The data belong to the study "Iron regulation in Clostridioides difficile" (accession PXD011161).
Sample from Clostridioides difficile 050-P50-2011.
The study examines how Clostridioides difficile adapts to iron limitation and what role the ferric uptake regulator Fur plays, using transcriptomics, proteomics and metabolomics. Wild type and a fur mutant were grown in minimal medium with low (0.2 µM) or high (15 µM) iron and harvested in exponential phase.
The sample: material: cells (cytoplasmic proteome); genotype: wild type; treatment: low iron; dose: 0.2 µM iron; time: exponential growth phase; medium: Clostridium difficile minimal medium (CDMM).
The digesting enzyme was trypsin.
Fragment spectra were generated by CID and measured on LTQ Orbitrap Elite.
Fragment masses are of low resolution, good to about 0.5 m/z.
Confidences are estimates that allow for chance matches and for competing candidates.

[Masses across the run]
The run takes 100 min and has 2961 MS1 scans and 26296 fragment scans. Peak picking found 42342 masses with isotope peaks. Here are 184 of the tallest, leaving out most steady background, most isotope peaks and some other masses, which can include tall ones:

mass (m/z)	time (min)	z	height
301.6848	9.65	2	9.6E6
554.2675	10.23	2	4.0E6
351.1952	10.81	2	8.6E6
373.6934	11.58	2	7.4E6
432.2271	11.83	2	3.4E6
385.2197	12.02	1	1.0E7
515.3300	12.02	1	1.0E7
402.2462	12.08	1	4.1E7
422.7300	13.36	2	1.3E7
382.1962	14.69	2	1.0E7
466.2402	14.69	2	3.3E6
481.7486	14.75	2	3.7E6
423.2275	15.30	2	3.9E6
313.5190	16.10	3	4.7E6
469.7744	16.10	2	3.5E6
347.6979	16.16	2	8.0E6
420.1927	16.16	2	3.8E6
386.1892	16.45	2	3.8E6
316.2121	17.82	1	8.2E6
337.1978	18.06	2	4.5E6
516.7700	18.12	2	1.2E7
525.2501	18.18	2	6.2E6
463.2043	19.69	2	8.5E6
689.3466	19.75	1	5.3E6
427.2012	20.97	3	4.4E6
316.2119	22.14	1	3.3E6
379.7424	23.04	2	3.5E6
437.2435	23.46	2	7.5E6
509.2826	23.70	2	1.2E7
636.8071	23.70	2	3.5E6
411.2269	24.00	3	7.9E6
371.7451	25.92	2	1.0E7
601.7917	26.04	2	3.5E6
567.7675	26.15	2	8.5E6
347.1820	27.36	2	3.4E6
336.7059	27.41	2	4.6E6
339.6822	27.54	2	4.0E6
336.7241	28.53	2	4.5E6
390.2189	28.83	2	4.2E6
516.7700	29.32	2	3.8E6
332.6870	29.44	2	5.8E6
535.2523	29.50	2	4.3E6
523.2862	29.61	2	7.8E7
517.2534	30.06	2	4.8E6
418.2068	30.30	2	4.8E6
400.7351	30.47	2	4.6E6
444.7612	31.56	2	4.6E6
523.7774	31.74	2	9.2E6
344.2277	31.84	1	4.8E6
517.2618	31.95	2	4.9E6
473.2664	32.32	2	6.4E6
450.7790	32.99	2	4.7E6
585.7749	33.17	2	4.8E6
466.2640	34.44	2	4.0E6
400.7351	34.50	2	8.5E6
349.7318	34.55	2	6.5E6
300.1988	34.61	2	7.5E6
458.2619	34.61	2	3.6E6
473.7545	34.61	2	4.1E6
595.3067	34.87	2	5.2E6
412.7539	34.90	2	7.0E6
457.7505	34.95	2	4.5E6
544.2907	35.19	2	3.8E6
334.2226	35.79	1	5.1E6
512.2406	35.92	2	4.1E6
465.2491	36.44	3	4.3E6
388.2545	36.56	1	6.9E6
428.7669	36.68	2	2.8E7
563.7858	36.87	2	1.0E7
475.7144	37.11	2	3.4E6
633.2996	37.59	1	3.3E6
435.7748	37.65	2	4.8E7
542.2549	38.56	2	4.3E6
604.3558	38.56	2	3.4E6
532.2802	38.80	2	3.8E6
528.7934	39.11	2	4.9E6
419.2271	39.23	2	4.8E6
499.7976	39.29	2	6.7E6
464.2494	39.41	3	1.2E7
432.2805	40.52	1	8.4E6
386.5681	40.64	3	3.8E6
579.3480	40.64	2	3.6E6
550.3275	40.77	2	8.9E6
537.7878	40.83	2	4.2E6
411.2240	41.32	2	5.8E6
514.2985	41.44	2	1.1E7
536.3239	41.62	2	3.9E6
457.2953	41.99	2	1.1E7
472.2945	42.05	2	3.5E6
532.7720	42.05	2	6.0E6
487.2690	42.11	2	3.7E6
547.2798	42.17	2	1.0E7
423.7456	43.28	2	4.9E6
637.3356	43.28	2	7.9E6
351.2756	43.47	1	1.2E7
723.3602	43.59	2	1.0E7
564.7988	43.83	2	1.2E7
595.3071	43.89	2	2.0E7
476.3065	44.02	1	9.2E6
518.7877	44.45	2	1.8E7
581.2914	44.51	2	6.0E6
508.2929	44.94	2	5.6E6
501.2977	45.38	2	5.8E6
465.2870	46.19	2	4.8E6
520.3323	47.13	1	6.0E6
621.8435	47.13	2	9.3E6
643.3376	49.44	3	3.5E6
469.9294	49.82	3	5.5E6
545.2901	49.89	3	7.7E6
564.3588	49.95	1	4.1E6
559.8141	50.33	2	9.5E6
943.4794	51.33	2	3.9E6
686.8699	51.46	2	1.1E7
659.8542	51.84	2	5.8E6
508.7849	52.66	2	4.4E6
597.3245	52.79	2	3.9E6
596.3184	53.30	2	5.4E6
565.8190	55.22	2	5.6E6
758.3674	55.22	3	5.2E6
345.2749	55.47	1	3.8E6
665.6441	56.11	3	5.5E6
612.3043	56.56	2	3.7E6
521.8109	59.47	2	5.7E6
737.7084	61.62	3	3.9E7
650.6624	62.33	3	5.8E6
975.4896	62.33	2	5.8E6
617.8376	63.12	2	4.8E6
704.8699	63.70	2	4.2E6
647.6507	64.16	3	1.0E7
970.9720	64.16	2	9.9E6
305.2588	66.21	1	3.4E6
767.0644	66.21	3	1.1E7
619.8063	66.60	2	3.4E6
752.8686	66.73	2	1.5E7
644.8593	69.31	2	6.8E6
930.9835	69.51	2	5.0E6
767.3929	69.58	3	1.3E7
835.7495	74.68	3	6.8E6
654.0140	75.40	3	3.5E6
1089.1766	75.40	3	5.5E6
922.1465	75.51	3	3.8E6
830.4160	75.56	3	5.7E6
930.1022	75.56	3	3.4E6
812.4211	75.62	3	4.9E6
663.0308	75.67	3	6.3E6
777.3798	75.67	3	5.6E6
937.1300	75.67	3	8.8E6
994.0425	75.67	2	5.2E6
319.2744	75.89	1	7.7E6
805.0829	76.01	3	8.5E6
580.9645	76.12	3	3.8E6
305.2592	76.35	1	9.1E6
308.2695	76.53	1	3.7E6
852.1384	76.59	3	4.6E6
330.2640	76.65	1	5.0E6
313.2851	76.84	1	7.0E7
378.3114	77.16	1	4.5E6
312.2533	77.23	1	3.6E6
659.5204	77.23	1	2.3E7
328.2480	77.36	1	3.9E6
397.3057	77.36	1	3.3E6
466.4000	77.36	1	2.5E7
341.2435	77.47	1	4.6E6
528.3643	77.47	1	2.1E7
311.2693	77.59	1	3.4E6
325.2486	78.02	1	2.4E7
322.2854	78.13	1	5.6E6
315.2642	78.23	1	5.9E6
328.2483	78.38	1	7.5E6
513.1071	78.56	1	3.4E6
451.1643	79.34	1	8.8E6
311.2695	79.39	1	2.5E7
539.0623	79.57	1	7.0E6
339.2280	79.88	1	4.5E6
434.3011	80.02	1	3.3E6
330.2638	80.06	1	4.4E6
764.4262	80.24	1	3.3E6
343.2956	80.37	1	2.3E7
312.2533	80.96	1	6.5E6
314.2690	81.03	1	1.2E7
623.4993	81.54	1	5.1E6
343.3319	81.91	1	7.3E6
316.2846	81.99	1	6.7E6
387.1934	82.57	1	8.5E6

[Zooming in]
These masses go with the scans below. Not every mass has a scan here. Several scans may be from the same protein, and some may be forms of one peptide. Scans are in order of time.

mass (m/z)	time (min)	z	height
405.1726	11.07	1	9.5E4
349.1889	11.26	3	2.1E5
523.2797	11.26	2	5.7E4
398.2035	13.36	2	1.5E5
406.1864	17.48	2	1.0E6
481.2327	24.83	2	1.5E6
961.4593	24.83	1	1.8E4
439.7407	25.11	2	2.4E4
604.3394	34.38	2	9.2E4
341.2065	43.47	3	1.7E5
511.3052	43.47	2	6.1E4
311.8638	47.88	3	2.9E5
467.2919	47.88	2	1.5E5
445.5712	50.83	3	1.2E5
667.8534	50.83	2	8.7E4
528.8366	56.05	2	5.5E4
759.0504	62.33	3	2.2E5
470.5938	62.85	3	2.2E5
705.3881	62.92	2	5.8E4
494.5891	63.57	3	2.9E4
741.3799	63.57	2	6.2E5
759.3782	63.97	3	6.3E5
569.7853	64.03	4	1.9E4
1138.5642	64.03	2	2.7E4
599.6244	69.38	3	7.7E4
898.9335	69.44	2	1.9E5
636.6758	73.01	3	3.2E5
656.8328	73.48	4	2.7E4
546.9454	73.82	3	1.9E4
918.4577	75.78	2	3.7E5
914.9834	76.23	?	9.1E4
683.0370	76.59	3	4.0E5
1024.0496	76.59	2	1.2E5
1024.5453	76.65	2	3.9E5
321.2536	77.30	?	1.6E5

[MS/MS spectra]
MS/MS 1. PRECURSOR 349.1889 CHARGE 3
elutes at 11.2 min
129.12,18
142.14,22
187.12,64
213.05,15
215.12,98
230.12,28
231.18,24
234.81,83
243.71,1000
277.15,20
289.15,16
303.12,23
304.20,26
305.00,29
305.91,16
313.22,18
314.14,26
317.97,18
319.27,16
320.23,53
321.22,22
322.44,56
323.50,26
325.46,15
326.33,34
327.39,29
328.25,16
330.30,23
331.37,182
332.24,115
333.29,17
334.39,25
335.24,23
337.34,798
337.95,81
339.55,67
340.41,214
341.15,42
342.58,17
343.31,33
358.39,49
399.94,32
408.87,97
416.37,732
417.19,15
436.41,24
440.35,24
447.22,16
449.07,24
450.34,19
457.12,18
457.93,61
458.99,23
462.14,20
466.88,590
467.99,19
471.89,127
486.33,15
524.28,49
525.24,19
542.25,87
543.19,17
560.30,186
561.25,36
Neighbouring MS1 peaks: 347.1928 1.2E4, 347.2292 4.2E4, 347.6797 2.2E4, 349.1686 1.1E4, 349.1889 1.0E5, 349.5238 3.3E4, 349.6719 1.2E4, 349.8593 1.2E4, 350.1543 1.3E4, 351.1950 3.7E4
ID: ITTEDPKNK (confidence 85%); or something unlisted (confidence 15%)
From: Pyruvate carboxylase (pycA, Q18CA4)
Peak assignments: y4++ 243.71; y7++ 416.37; y8++ 466.88; b2 215.12; b5 560.30; b5-H2O 542.25; a2 187.12; b5-H2O 13C 543.19; b5 13C 561.25

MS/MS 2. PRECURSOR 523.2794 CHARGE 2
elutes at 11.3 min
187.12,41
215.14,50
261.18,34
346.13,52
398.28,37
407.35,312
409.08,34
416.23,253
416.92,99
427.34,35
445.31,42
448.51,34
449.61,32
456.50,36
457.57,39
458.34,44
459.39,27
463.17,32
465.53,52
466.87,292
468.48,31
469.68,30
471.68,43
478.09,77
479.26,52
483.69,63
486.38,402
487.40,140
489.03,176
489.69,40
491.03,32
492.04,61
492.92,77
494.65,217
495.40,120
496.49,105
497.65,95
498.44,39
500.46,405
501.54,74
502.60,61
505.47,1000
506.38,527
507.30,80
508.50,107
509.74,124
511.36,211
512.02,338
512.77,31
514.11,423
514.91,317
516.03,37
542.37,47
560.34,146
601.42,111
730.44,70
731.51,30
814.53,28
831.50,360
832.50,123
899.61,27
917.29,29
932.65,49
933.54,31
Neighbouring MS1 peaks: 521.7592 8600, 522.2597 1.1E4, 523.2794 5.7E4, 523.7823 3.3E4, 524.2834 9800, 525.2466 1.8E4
The same neutral mass as scan 1, at another charge and at about the same time. Shared peaks include scan 1's b2, b5, y7++ and y8++.
ID: ITTEDPKNK (confidence 99%)
From: Pyruvate carboxylase (pycA, Q18CA4)
Peak assignments: y2 261.18; y4 486.38; y5 601.42; y6 730.44; y7 831.50; y7++ 416.23; y8 932.65; y8++ 466.87; b2 215.14; b4 445.31; b5 560.34; b8 899.61; y7-NH3 814.53; b4-H2O 427.34; b5-H2O 542.37; a2 187.12; parent-H2O++ 514.11; y4 13C 487.40; y6 13C 731.51; y7 13C 832.50; y8 13C 933.54

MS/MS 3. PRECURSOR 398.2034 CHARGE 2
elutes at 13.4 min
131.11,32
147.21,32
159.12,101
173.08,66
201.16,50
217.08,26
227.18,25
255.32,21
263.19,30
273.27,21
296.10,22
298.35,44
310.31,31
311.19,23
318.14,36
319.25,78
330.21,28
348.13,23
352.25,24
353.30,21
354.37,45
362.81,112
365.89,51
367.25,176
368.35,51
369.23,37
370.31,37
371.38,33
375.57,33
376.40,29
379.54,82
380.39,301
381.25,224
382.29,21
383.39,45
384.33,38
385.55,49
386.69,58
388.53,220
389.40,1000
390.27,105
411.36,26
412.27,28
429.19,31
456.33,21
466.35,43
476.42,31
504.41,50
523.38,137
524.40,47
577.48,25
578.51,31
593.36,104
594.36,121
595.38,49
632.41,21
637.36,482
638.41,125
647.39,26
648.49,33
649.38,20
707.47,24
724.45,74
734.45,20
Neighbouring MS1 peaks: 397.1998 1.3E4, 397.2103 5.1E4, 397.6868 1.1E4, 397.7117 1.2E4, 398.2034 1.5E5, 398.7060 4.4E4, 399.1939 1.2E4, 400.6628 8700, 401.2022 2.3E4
ID: ASNGVGYK (confidence 99%)
From: Pyruvate carboxylase (pycA, Q18CA4)
Peak assignments: y1 147.21; y2 310.31; y3 367.25; y4 466.35; y5 523.38; y6 637.36; y7 724.45; y7++ 362.81; b2 159.12; b3 273.27; b4 330.21; b5 429.19; b7 649.38; b5-NH3 412.27; b7-NH3 632.41; a2 131.11; parent-H2O++ 389.40; y3 13C 368.35; y5 13C 524.40; y6 13C 638.41

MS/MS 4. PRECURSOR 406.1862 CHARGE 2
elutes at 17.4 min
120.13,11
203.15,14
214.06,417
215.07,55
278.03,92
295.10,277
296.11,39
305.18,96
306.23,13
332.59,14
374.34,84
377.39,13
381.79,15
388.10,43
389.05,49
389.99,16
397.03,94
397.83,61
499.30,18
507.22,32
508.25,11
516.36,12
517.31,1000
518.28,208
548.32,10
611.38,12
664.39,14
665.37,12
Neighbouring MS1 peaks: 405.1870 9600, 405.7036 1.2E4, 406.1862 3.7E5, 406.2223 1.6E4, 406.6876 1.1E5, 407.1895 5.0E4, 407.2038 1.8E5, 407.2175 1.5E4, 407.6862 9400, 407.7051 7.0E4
ID: FM(+15.99)PDTGK (confidence 99%)
From: Pyruvate carboxylase (pycA, Q18CA4)
Peak assignments: y3 305.18; y5 517.31; b2 295.10; b4 507.22; parent-H2O++ 397.03; b4 13C 508.25; y5 13C 518.28

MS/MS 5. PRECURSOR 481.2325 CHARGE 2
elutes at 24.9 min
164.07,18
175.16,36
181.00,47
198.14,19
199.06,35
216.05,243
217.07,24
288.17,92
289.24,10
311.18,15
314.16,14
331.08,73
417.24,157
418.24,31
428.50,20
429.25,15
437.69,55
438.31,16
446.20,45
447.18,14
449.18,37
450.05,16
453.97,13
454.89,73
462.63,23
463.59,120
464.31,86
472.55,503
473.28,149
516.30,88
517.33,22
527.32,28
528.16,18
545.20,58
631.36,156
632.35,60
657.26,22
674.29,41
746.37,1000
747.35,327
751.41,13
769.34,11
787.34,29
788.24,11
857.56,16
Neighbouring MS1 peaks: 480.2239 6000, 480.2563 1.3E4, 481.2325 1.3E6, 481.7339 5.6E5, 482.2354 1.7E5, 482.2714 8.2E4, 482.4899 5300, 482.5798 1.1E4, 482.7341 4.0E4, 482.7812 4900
ID: SQDDVEIR (confidence 99%)
From: Pyruvate carboxylase (pycA, Q18CA4)
Peak assignments: y1 175.16; y2 288.17; y3 417.24; y4 516.30; y5 631.36; y6 746.37; y7++ 437.69; b2 216.05; b3 331.08; b4 446.20; b5 545.20; b6 674.29; b7 787.34; b2-NH3 199.06; b5-H2O 527.32; b6-NH3 657.26; b7-H2O 769.34; parent-H2O++ 472.55; b4 13C 447.18; y4 13C 517.33; y5 13C 632.35; y6 13C 747.35; b7 13C 788.24

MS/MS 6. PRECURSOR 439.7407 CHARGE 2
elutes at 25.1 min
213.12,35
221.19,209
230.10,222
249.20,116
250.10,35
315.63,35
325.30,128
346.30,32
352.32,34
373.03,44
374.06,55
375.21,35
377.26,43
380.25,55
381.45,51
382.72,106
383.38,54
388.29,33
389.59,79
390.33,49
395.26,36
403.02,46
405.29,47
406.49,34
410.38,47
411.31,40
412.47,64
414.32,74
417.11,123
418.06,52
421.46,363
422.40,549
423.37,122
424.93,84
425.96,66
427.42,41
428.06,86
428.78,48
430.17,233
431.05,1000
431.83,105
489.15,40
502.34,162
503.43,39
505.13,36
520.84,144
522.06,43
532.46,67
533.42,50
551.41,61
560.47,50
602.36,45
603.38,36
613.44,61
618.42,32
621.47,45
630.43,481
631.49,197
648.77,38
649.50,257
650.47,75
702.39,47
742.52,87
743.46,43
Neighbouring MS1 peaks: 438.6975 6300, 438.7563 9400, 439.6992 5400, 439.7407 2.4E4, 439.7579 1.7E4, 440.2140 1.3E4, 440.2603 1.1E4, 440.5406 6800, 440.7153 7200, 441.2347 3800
ID: TFQGAINK (confidence 95%)
From: Pyruvate carboxylase (pycA, Q18CA4)
Peak assignments: y5 502.34; y6 630.43; b2 249.20; b3 377.26; b6 618.42; b4-NH3 417.11; a2 221.19; parent-H2O++ 431.05; y5 13C 503.43; y6 13C 631.49

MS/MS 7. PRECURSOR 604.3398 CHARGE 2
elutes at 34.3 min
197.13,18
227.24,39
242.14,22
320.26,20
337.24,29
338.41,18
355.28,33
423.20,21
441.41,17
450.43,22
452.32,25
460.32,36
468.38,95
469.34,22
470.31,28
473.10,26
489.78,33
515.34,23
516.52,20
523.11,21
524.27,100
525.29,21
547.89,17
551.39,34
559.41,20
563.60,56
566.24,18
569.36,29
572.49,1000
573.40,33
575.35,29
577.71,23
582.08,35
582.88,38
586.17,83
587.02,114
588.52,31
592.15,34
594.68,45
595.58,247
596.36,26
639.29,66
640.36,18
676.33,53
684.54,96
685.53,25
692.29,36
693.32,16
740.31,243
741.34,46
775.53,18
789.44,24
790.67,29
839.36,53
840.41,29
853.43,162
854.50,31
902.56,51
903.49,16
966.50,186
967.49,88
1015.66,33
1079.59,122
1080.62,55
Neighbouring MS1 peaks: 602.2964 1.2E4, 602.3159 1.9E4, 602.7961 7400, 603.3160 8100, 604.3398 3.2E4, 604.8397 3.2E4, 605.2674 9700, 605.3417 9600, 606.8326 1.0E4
ID: KLLLTDTTM(+15.99)R (confidence 99%)
From: Pyruvate carboxylase (pycA, Q18CA4)
Peak assignments: y3 423.20; y4 524.27; y5 639.29; y6 740.31; y7 853.43; y8 966.50; y9 1079.59; b2 242.14; b3 355.28; b4 468.38; b5 569.36; b6 684.54; b3-H2O 337.24; b4-H2O 450.43; b5-H2O 551.39; b9-H2O 1015.66; parent-H2O++ 595.58; b4 13C 469.34; y4 13C 525.29; y5 13C 640.36; b6 13C 685.53; y6 13C 741.34; y7 13C 854.50; y8 13C 967.49; y9 13C 1080.62

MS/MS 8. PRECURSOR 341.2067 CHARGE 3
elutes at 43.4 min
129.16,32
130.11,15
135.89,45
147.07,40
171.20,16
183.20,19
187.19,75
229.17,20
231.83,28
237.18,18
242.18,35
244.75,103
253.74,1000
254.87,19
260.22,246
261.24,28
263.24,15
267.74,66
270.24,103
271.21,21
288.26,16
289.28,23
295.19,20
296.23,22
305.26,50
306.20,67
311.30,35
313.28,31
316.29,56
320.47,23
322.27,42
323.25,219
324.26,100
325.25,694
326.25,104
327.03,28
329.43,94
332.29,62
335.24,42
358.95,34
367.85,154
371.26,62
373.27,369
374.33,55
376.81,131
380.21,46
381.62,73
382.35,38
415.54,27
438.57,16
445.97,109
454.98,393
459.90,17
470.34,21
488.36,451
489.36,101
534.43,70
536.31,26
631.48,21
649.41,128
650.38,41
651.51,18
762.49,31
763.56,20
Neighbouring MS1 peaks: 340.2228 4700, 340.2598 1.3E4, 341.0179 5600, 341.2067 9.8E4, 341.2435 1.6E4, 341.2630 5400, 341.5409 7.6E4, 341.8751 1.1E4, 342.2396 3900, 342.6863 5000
ID: IRTYDLLK (confidence 99%)
From: Pyruvate carboxylase (pycA, Q18CA4)
Peak assignments: y1 147.07; y2 260.22; y3 373.27; y4 488.36; y4++ 244.75; y6++ 376.81; y7++ 454.98; b2 270.24; b3 371.26; b4 534.43; b4++ 267.74; b5 649.41; b5++ 325.25; b6 762.49; y1-H2O 129.16; y4-H2O 470.34; y6-H2O++ 367.85; y7-H2O++ 445.97; y3 13C 374.33; y4 13C 489.36; b5 13C 650.38; b6 13C 763.56

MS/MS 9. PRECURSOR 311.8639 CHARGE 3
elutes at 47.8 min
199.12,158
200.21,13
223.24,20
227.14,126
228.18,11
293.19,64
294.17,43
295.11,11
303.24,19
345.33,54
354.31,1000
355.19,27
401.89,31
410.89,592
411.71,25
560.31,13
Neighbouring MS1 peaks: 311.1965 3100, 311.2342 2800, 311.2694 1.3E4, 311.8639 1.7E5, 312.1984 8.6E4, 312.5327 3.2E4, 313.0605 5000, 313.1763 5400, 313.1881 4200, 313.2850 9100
ID: ILFDKLGK (confidence 99%)
From: Pyruvate carboxylase (pycA, Q18CA4)
Peak assignments: y5 560.31; y6++ 354.31; y7++ 410.89; b2 227.14; y6-H2O++ 345.33; y7-H2O++ 401.89; a2 199.12

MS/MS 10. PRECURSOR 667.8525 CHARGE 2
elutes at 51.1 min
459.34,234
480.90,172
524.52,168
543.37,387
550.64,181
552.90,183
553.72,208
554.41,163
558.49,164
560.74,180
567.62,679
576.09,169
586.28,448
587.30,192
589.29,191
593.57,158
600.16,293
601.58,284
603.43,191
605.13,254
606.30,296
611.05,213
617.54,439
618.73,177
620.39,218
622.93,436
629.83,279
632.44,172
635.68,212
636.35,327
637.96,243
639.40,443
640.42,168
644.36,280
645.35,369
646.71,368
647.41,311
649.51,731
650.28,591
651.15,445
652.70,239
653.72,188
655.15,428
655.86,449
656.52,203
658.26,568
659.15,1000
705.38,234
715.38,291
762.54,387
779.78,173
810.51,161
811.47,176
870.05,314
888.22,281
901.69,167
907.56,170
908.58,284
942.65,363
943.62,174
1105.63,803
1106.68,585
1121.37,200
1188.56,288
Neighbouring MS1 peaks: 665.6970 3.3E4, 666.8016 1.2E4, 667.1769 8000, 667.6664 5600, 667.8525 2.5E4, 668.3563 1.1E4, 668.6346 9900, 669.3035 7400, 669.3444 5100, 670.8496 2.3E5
ID: TKYNLEYYIK (confidence 98%)
From: Pyruvate carboxylase (pycA, Q18CA4)
Peak assignments: y4 586.28; y5 715.38; y7 942.65; y8 1105.63; y9++ 617.54; b5 620.39; b9 1188.56; y6-H2O 810.51; y6-NH3 811.47; b5-NH3 603.43; parent-H2O++ 659.15; y4 13C 587.30; y7 13C 943.62; y8 13C 1106.68

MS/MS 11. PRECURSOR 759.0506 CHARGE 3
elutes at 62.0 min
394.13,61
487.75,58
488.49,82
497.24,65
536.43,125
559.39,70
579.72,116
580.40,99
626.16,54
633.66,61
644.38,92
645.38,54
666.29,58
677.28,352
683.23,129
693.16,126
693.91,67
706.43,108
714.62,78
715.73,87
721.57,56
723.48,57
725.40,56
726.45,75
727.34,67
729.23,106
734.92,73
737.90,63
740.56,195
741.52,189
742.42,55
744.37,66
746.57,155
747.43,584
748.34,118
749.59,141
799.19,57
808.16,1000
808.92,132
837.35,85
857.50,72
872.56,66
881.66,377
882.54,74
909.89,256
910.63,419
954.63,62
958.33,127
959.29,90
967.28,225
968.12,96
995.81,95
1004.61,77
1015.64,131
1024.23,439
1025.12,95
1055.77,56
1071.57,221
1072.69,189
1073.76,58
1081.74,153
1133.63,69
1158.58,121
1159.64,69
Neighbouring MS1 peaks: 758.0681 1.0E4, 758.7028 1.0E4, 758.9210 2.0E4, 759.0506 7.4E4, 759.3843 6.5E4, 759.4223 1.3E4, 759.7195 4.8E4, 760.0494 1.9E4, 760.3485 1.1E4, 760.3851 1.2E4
ID: LDGGNGFTGANISPHYDSLLVK (confidence 99%)
From: Pyruvate carboxylase (pycA, Q18CA4)
Peak assignments: y7 837.35; y8++ 487.75; y9 1071.57; y9++ 536.43; y10 1158.58; y13++ 729.23; y15++ 808.16; y16++ 881.66; y17++ 909.89; y18++ 967.28; y19++ 995.81; y20++ 1024.23; y20+++ 683.23; y21++ 1081.74; b11 1004.61; b20++ 1015.64; b6-NH3 497.24; b8-H2O 744.37; y9 13C 1072.69; y10 13C 1159.64

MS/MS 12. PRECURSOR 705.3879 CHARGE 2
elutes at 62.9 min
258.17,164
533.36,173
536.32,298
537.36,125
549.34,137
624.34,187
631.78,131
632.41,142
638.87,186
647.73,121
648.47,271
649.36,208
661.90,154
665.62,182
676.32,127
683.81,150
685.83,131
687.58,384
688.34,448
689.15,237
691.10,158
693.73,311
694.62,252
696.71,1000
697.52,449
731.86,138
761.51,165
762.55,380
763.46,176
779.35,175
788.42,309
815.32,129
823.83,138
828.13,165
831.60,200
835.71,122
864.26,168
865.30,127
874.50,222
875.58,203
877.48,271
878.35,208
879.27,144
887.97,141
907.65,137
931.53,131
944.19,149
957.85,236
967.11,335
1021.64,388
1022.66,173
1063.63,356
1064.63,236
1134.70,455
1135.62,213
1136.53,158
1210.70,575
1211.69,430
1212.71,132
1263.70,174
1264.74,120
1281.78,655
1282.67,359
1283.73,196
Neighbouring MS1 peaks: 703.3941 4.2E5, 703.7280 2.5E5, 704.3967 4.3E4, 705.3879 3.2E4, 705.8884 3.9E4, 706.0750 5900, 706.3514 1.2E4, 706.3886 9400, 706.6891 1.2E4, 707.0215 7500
ID: KAFGEDIIFIEK (confidence 99%)
From: Pyruvate carboxylase (pycA, Q18CA4)
Peak assignments: y4 536.32; y6 762.55; y7 877.48; y9 1063.63; y10 1210.70; y11 1281.78; b5 533.36; b6 648.47; b7 761.51; b8 874.50; b9 1021.64; b10 1134.70; b11 1263.70; y2-H2O 258.17; parent-H2O++ 696.71; y4 13C 537.36; y6 13C 763.46; b9 13C 1022.66; y9 13C 1064.63; b10 13C 1135.62; y10 13C 1211.69; y11 13C 1282.67

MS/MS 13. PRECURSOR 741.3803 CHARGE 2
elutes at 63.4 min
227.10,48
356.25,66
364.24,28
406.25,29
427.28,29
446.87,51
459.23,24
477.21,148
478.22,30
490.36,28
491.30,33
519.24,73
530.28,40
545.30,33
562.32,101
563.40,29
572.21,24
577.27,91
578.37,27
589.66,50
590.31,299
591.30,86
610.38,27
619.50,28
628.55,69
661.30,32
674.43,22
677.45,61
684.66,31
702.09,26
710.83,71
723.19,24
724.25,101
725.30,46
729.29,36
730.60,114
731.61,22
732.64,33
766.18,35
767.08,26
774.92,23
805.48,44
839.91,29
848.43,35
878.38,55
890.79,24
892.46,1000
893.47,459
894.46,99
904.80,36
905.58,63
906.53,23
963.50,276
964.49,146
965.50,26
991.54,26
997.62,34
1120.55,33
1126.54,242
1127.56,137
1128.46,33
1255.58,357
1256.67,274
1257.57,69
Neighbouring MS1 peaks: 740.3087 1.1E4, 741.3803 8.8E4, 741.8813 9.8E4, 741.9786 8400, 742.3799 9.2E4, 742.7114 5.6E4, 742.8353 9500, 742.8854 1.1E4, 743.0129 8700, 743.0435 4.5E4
ID: IIEYAPAFSLDDK (confidence 99%)
From: Pyruvate carboxylase (pycA, Q18CA4)
Peak assignments: y4 490.36; y5 577.27; y6 724.25; y8 892.46; y8++ 446.87; y9 963.50; y10 1126.54; y11 1255.58; b2 227.10; b3 356.25; b4 519.24; b5 590.31; b8 905.58; b5-H2O 572.21; a4 491.30; a5 562.32; y5 13C 578.37; b5 13C 591.30; y6 13C 725.30; y8 13C 893.47; b8 13C 906.53; y9 13C 964.49; y10 13C 1127.56; y11 13C 1256.67

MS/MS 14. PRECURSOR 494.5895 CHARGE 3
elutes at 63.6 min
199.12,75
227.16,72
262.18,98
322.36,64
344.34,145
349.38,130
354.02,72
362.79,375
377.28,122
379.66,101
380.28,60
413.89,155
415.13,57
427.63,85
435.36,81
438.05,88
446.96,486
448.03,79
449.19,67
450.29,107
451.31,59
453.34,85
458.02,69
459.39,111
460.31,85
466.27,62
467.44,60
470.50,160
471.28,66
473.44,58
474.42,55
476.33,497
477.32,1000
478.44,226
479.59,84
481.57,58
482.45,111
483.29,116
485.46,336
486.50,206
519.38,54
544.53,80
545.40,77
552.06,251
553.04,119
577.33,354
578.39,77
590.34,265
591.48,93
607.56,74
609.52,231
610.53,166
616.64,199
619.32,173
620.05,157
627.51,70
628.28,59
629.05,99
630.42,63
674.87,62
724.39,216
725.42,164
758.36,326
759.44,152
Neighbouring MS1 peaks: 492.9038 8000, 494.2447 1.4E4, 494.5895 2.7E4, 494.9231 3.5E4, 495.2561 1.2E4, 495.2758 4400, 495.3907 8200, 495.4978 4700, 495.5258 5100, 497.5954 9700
The same neutral mass as scan 13, at another charge and at about the same time. Recurring here: scan 13's b2, b4, b5, y5, y6 and y8++.
ID: IIEYAPAFSLDDK (confidence 99%)
From: Pyruvate carboxylase (pycA, Q18CA4)
Peak assignments: y2 262.18; y3 377.28; y5 577.33; y6 724.39; y6++ 362.79; y8++ 446.96; y9++ 482.45; b2 227.16; b4 519.38; b5 590.34; b6++ 344.34; b7 758.36; b7++ 379.66; b8++ 453.34; a2 199.12; y5 13C 578.39; b5 13C 591.48; b7 13C 759.44

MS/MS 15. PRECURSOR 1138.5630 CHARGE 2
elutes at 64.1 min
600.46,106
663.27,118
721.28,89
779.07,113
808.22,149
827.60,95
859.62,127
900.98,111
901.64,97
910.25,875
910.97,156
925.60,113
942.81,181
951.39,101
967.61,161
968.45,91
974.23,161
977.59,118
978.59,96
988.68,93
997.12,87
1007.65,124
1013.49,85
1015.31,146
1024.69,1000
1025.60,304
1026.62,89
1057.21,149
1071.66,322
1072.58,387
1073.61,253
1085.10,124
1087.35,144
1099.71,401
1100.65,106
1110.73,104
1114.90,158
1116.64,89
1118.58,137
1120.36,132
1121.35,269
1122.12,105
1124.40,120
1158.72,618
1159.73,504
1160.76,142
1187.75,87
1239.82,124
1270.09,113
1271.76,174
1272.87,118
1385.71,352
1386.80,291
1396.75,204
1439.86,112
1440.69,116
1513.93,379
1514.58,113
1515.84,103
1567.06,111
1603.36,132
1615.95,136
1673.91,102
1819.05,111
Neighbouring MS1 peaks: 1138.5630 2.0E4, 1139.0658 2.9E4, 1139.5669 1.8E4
Relative to scan 11, the neutral mass is about 0.98 Da heavier. Shared peaks include scan 11's y9, y10, y15++, y17++, y18++ and y20++.
ID: LDGGN(+0.98)GFTGANISPHYDSLLVK (confidence 85%); or LDGGNGFTGAN(+0.98)ISPHYDSLLVK (confidence 10%)
Localization is not certain.
From: Pyruvate carboxylase (pycA, Q18CA4)
Peak assignments (first sequence): y9 1071.66; y10 1158.72; y11 1271.76; y12 1385.71; y14 1513.93; y15++ 808.22; y17 1819.05; y17++ 910.25; y18++ 967.61; y20++ 1024.69; b12 1118.58; b17++ 859.62; b15 or y13-NH3 1439.86; y10 13C 1159.73; y11 13C 1272.87; y12 13C 1386.80

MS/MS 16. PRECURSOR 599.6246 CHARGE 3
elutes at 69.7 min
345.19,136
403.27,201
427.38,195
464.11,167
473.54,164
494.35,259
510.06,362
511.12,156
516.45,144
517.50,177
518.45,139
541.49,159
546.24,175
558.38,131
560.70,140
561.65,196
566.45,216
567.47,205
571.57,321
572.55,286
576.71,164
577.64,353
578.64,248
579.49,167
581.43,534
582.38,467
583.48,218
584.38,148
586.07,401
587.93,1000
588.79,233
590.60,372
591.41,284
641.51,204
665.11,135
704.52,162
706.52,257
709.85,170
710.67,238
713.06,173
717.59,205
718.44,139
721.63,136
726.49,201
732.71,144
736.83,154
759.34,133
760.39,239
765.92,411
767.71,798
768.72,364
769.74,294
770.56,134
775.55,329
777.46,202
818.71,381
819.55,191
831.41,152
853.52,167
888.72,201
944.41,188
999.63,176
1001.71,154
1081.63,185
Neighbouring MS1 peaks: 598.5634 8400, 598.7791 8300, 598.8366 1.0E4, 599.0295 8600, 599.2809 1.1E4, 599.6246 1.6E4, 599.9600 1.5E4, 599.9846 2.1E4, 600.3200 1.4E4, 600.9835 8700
ID: FIDENPDLFEITESK (confidence 99%)
From: Pyruvate carboxylase (pycA, Q18CA4)
Peak assignments: y4 464.11; y6 706.52; y7 853.52; y7++ 427.38; y9 1081.63; y9++ 541.49; b7 831.41; b8 944.41; b9++ 546.24

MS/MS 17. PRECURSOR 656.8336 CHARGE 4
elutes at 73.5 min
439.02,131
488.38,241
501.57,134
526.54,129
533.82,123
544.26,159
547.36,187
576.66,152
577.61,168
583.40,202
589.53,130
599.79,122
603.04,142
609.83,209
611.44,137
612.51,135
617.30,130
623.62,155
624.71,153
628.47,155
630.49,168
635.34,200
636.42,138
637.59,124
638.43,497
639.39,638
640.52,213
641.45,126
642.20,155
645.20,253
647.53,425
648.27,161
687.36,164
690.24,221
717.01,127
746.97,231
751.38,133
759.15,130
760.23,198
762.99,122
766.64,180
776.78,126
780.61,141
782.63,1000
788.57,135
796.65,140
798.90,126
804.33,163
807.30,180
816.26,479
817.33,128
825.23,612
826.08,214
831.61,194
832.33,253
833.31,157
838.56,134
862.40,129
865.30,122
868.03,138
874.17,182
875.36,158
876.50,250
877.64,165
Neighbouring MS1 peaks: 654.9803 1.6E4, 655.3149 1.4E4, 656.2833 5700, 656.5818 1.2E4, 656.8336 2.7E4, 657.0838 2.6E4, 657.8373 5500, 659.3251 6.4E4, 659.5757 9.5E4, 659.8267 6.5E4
ID: IFDSLNWVENM(+15.99)KPSINTALETGK selected as M+1 (confidence 35%); or something unlisted (confidence 65%)
From: Pyruvate carboxylase (pycA, Q18CA4), if the peptide is right
Peak assignments: y5 547.36; y15++ 825.23; b6 690.24; b7 876.50; b7 13C 877.64

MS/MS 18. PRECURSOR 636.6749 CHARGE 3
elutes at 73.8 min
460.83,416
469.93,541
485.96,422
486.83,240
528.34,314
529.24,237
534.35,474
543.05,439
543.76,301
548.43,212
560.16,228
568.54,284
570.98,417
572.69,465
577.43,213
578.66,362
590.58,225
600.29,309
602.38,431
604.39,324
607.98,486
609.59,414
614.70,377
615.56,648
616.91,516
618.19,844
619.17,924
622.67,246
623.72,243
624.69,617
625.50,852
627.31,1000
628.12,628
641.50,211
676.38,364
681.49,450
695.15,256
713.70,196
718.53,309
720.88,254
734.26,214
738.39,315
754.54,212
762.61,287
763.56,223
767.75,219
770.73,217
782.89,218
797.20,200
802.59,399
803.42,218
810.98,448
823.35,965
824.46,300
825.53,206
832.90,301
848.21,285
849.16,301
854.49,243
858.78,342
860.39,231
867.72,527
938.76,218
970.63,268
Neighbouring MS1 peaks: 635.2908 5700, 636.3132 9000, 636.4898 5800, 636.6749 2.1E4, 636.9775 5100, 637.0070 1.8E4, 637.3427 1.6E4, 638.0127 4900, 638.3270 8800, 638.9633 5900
ID: LREEIPSIM(+15.99)FQM(+15.99)LLR (confidence 99%)
From: Pyruvate carboxylase (pycA, Q18CA4)
Peak assignments: y4 548.43; y5 676.38; y6 823.35; y7 970.63; y7++ 485.96; b4 528.34; b5 641.50; b6 738.39; b8++ 469.93; b10++ 616.91; b12++ 754.54; b13++ 810.98; b14++ 867.72; y6 13C 824.46

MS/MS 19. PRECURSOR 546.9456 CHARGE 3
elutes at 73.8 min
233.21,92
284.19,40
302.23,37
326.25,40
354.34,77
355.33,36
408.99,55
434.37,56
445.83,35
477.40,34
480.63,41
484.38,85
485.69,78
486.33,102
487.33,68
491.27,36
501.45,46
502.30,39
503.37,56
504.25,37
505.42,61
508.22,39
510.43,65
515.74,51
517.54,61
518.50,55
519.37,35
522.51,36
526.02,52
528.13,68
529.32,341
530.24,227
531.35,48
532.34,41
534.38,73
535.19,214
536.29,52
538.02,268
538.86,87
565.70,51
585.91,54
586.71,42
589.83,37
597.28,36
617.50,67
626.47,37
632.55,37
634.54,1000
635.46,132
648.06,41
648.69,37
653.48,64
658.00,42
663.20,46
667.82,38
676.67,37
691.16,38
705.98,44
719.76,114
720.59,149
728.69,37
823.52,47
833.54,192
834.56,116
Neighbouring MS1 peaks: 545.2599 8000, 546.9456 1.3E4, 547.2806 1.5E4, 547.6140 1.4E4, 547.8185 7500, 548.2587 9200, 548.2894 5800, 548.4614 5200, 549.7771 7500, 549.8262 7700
ID: EEIPSIM(+15.99)FQM(+15.99)LLR (confidence 95%)
From: Pyruvate carboxylase (pycA, Q18CA4)
Peak assignments: y6 823.52; y10++ 634.54

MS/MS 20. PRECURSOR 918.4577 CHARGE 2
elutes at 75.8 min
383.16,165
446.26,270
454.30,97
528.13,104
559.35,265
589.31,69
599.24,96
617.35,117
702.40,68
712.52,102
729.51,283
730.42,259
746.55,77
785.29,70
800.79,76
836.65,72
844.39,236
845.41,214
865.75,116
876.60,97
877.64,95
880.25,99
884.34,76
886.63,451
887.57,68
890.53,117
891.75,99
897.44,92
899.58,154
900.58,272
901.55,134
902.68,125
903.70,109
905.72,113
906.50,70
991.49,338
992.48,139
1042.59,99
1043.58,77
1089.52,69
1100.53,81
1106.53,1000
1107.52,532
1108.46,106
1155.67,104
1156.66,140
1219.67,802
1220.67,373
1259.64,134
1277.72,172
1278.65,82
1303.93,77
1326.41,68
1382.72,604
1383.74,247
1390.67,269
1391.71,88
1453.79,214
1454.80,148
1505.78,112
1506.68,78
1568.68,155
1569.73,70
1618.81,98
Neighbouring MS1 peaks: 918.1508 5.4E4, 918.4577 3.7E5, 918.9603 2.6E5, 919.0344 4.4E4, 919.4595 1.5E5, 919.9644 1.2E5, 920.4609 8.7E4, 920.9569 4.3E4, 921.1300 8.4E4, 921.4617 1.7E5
ID: GPIDAYLDM(+15.99)DGIIDLAK (confidence 99%)
From: Pyruvate carboxylase (pycA, Q18CA4)
Peak assignments: y4 446.26; y5 559.35; y7 729.51; y8 844.39; y9 991.49; y10 1106.53; y11 1219.67; y12 1382.72; y13 1453.79; y14 1568.68; b4 383.16; b5 454.30; b6 617.35; b7 730.42; b9 992.48; b12 1277.72; b13 1390.67; b14 1505.78; b15 1618.81; b6-H2O 599.24; b12-H2O 1259.64; a6 589.31; a7 702.40; y7-NH3 or b7-H2O 712.52; y11 13C 1220.67; b12 13C 1278.65; y12 13C 1383.74; b13 13C 1391.71; y13 13C 1454.80; b14 13C 1506.68; y14 13C 1569.73

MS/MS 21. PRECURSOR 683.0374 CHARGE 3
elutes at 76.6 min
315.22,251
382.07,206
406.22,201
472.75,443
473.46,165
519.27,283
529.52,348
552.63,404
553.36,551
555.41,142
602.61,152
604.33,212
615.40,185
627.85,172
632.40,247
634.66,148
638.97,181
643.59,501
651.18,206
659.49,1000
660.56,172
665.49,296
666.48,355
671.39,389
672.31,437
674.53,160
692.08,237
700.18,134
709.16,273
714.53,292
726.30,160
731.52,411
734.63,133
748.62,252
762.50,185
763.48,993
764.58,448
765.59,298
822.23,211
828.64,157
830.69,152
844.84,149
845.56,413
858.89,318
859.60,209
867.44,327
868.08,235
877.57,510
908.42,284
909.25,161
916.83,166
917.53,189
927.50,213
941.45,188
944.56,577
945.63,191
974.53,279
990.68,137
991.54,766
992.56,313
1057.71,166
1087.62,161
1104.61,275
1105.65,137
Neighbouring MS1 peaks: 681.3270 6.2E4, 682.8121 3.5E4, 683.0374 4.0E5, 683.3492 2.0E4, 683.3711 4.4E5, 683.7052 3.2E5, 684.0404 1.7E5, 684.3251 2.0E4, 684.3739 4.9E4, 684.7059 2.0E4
ID: TNVGFLVNVLNNPIFSNGK (confidence 99%)
From: Pyruvate carboxylase (pycA, Q18CA4)
Peak assignments: y6 665.49; y7 762.50; y9 990.68; y10++ 552.63; y16++ 867.44; y17++ 916.83; b3 315.22; b5 519.27; b6 632.40; b7 731.52; b8 845.56; b9 944.56; b9++ 472.75; b10 1057.71; b10++ 529.52; b12++ 643.59; b13++ 692.08; b14++ 748.62; b15++ 822.23; b6-NH3 615.40; b9 13C 945.63

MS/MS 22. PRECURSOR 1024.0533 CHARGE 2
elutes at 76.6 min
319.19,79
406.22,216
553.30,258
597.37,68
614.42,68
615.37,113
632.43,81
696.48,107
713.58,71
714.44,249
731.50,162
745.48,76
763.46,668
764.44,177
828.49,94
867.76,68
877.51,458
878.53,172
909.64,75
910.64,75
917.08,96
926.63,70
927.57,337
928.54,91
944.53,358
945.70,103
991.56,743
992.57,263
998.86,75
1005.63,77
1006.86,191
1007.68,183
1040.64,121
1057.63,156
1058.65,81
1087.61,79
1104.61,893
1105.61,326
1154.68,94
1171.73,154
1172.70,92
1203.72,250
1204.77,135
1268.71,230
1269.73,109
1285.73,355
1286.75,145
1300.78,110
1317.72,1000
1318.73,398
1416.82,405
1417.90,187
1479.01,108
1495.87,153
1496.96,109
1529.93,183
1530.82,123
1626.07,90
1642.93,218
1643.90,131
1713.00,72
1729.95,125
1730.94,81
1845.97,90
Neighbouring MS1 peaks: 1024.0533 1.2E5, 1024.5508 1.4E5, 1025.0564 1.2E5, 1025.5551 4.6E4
Same neutral mass as scan 21, in a different charge state and at about the same time. Recurring here: scan 21's b6, b7, b9 and b10.
ID: TNVGFLVNVLNNPIFSNGK (confidence 99%)
From: Pyruvate carboxylase (pycA, Q18CA4)
Peak assignments: b6 632.43; b7 731.50; b9 944.53; b10 1057.63; b11 1171.73; b12 1285.73; b14 1495.87; b15 1642.93; b16 1729.95; y7-NH3 745.48; b6-H2O 614.42; b6-NH3 615.37; b7-H2O 713.58; b7-NH3 714.44; b8-NH3 828.49; b9-H2O 926.63; b9-NH3 927.57; b10-NH3 1040.64; b11-NH3 1154.68; b12-NH3 1268.71; b16-NH3 1713.00; b9-NH3 13C 928.54; b9 13C 945.70; b10 13C 1058.65; b11 13C 1172.70; b12-NH3 13C 1269.73; b12 13C 1286.75; b14 13C 1496.96; b15 13C 1643.90; b16 13C 1730.94

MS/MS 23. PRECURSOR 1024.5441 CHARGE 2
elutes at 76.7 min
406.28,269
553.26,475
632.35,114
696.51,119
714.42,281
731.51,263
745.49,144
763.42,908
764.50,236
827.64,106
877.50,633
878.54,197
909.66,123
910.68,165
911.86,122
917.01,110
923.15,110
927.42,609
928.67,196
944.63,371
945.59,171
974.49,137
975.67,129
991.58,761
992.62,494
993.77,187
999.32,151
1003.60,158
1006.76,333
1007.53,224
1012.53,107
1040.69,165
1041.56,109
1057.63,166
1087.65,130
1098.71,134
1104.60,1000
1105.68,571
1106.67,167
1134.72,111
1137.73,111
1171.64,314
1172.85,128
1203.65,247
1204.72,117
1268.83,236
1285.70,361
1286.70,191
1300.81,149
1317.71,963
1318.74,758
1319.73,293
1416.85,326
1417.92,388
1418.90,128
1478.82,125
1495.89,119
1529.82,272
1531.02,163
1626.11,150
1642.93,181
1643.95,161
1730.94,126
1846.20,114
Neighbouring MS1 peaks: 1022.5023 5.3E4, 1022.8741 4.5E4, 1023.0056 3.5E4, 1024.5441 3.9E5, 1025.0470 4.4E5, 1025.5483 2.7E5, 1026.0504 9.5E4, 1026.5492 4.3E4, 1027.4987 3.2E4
Compared with scan 22, the neutral mass is about 0.98 Da heavier. Shared peaks include that scan's b6, b7, b9, b10, b11, b12, b14 and b15.
ID: TNVGFLVNVLNNPIFSN(+0.98)GK (confidence 90%)
From: Pyruvate carboxylase (pycA, Q18CA4)
Peak assignments: y4 406.28; y5 553.26; y7 763.42; y8 877.50; y9 991.58; y10 1104.60; y11 1203.65; y12 1317.71; y13 1416.85; y14 1529.82; y17++ 917.01; b6 632.35; b7 731.51; b9 944.63; b10 1057.63; b11 1171.64; b12 1285.70; b14 1495.89; b15 1642.93; y7-H2O 745.49; y10-NH3 1087.65; b7-NH3 714.42; b10-NH3 1040.69; b14-NH3 1478.82; y7 13C 764.50; y8 13C 878.54; b9 13C 945.59; y9 13C 992.62; b10-NH3 13C 1041.56; y10 13C 1105.68; y11 13C 1204.72; b12 13C 1286.70; y12 13C 1318.74; b15 13C 1643.95

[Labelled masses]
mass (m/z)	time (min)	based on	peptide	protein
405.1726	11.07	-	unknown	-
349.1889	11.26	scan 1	ITTEDPKNK	pycA
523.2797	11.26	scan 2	ITTEDPKNK	pycA
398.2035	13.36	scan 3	ASNGVGYK	pycA
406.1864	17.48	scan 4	FM(+15.99)PDTGK	pycA
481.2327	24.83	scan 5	SQDDVEIR	pycA
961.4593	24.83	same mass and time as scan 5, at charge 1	SQDDVEIR	pycA
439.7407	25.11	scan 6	TFQGAINK	pycA
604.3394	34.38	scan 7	KLLLTDTTM(+15.99)R	pycA
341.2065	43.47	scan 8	IRTYDLLK	pycA
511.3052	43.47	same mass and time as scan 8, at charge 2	IRTYDLLK	pycA
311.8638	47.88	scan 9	ILFDKLGK	pycA
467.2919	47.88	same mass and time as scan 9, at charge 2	ILFDKLGK	pycA
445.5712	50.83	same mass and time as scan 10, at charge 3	TKYNLEYYIK	pycA
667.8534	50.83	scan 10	TKYNLEYYIK	pycA
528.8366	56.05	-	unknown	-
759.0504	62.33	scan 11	LDGGNGFTGANISPHYDSLLVK	pycA
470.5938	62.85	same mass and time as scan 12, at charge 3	KAFGEDIIFIEK	pycA
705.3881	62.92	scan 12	KAFGEDIIFIEK	pycA
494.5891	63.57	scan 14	IIEYAPAFSLDDK	pycA
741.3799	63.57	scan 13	IIEYAPAFSLDDK	pycA
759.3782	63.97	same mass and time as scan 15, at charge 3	LDGGN(+0.98)GFTGANISPHYDSLLVK (site uncertain)	pycA
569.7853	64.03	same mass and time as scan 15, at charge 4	LDGGN(+0.98)GFTGANISPHYDSLLVK (site uncertain)	pycA
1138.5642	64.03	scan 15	LDGGN(+0.98)GFTGANISPHYDSLLVK (site uncertain)	pycA
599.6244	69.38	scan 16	FIDENPDLFEITESK	pycA
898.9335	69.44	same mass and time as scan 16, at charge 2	FIDENPDLFEITESK	pycA
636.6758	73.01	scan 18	LREEIPSIM(+15.99)FQM(+15.99)LLR	pycA
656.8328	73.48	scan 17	IFDSLNWVENM(+15.99)KPSINTALETGK selected as M+1 (only a guess)	pycA, if the peptide is right
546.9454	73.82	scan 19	EEIPSIM(+15.99)FQM(+15.99)LLR	pycA
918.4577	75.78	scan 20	GPIDAYLDM(+15.99)DGIIDLAK	pycA
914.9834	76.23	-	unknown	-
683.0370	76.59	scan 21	TNVGFLVNVLNNPIFSNGK	pycA
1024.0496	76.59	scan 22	TNVGFLVNVLNNPIFSNGK	pycA
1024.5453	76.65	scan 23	TNVGFLVNVLNNPIFSN(+0.98)GK	pycA
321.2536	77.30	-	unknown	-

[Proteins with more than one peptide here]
- Scans 1, 2, 3, 4, 5, 6, 7, 8, 9, 10, 11, 12, 13, 14, 15, 16, 18, 19, 20, 21, 22 and 23: 17 peptides of Pyruvate carboxylase (pycA, Q18CA4). These scans cover residues 59-75, 194-205, 242-254, 334-341, 349-364, 378-399, 406-413, 428-446, 451-465, 511-518, 530-539, 550-557, 598-620 and 684-693 of its 1143 residues. Scan 17 may belong here too.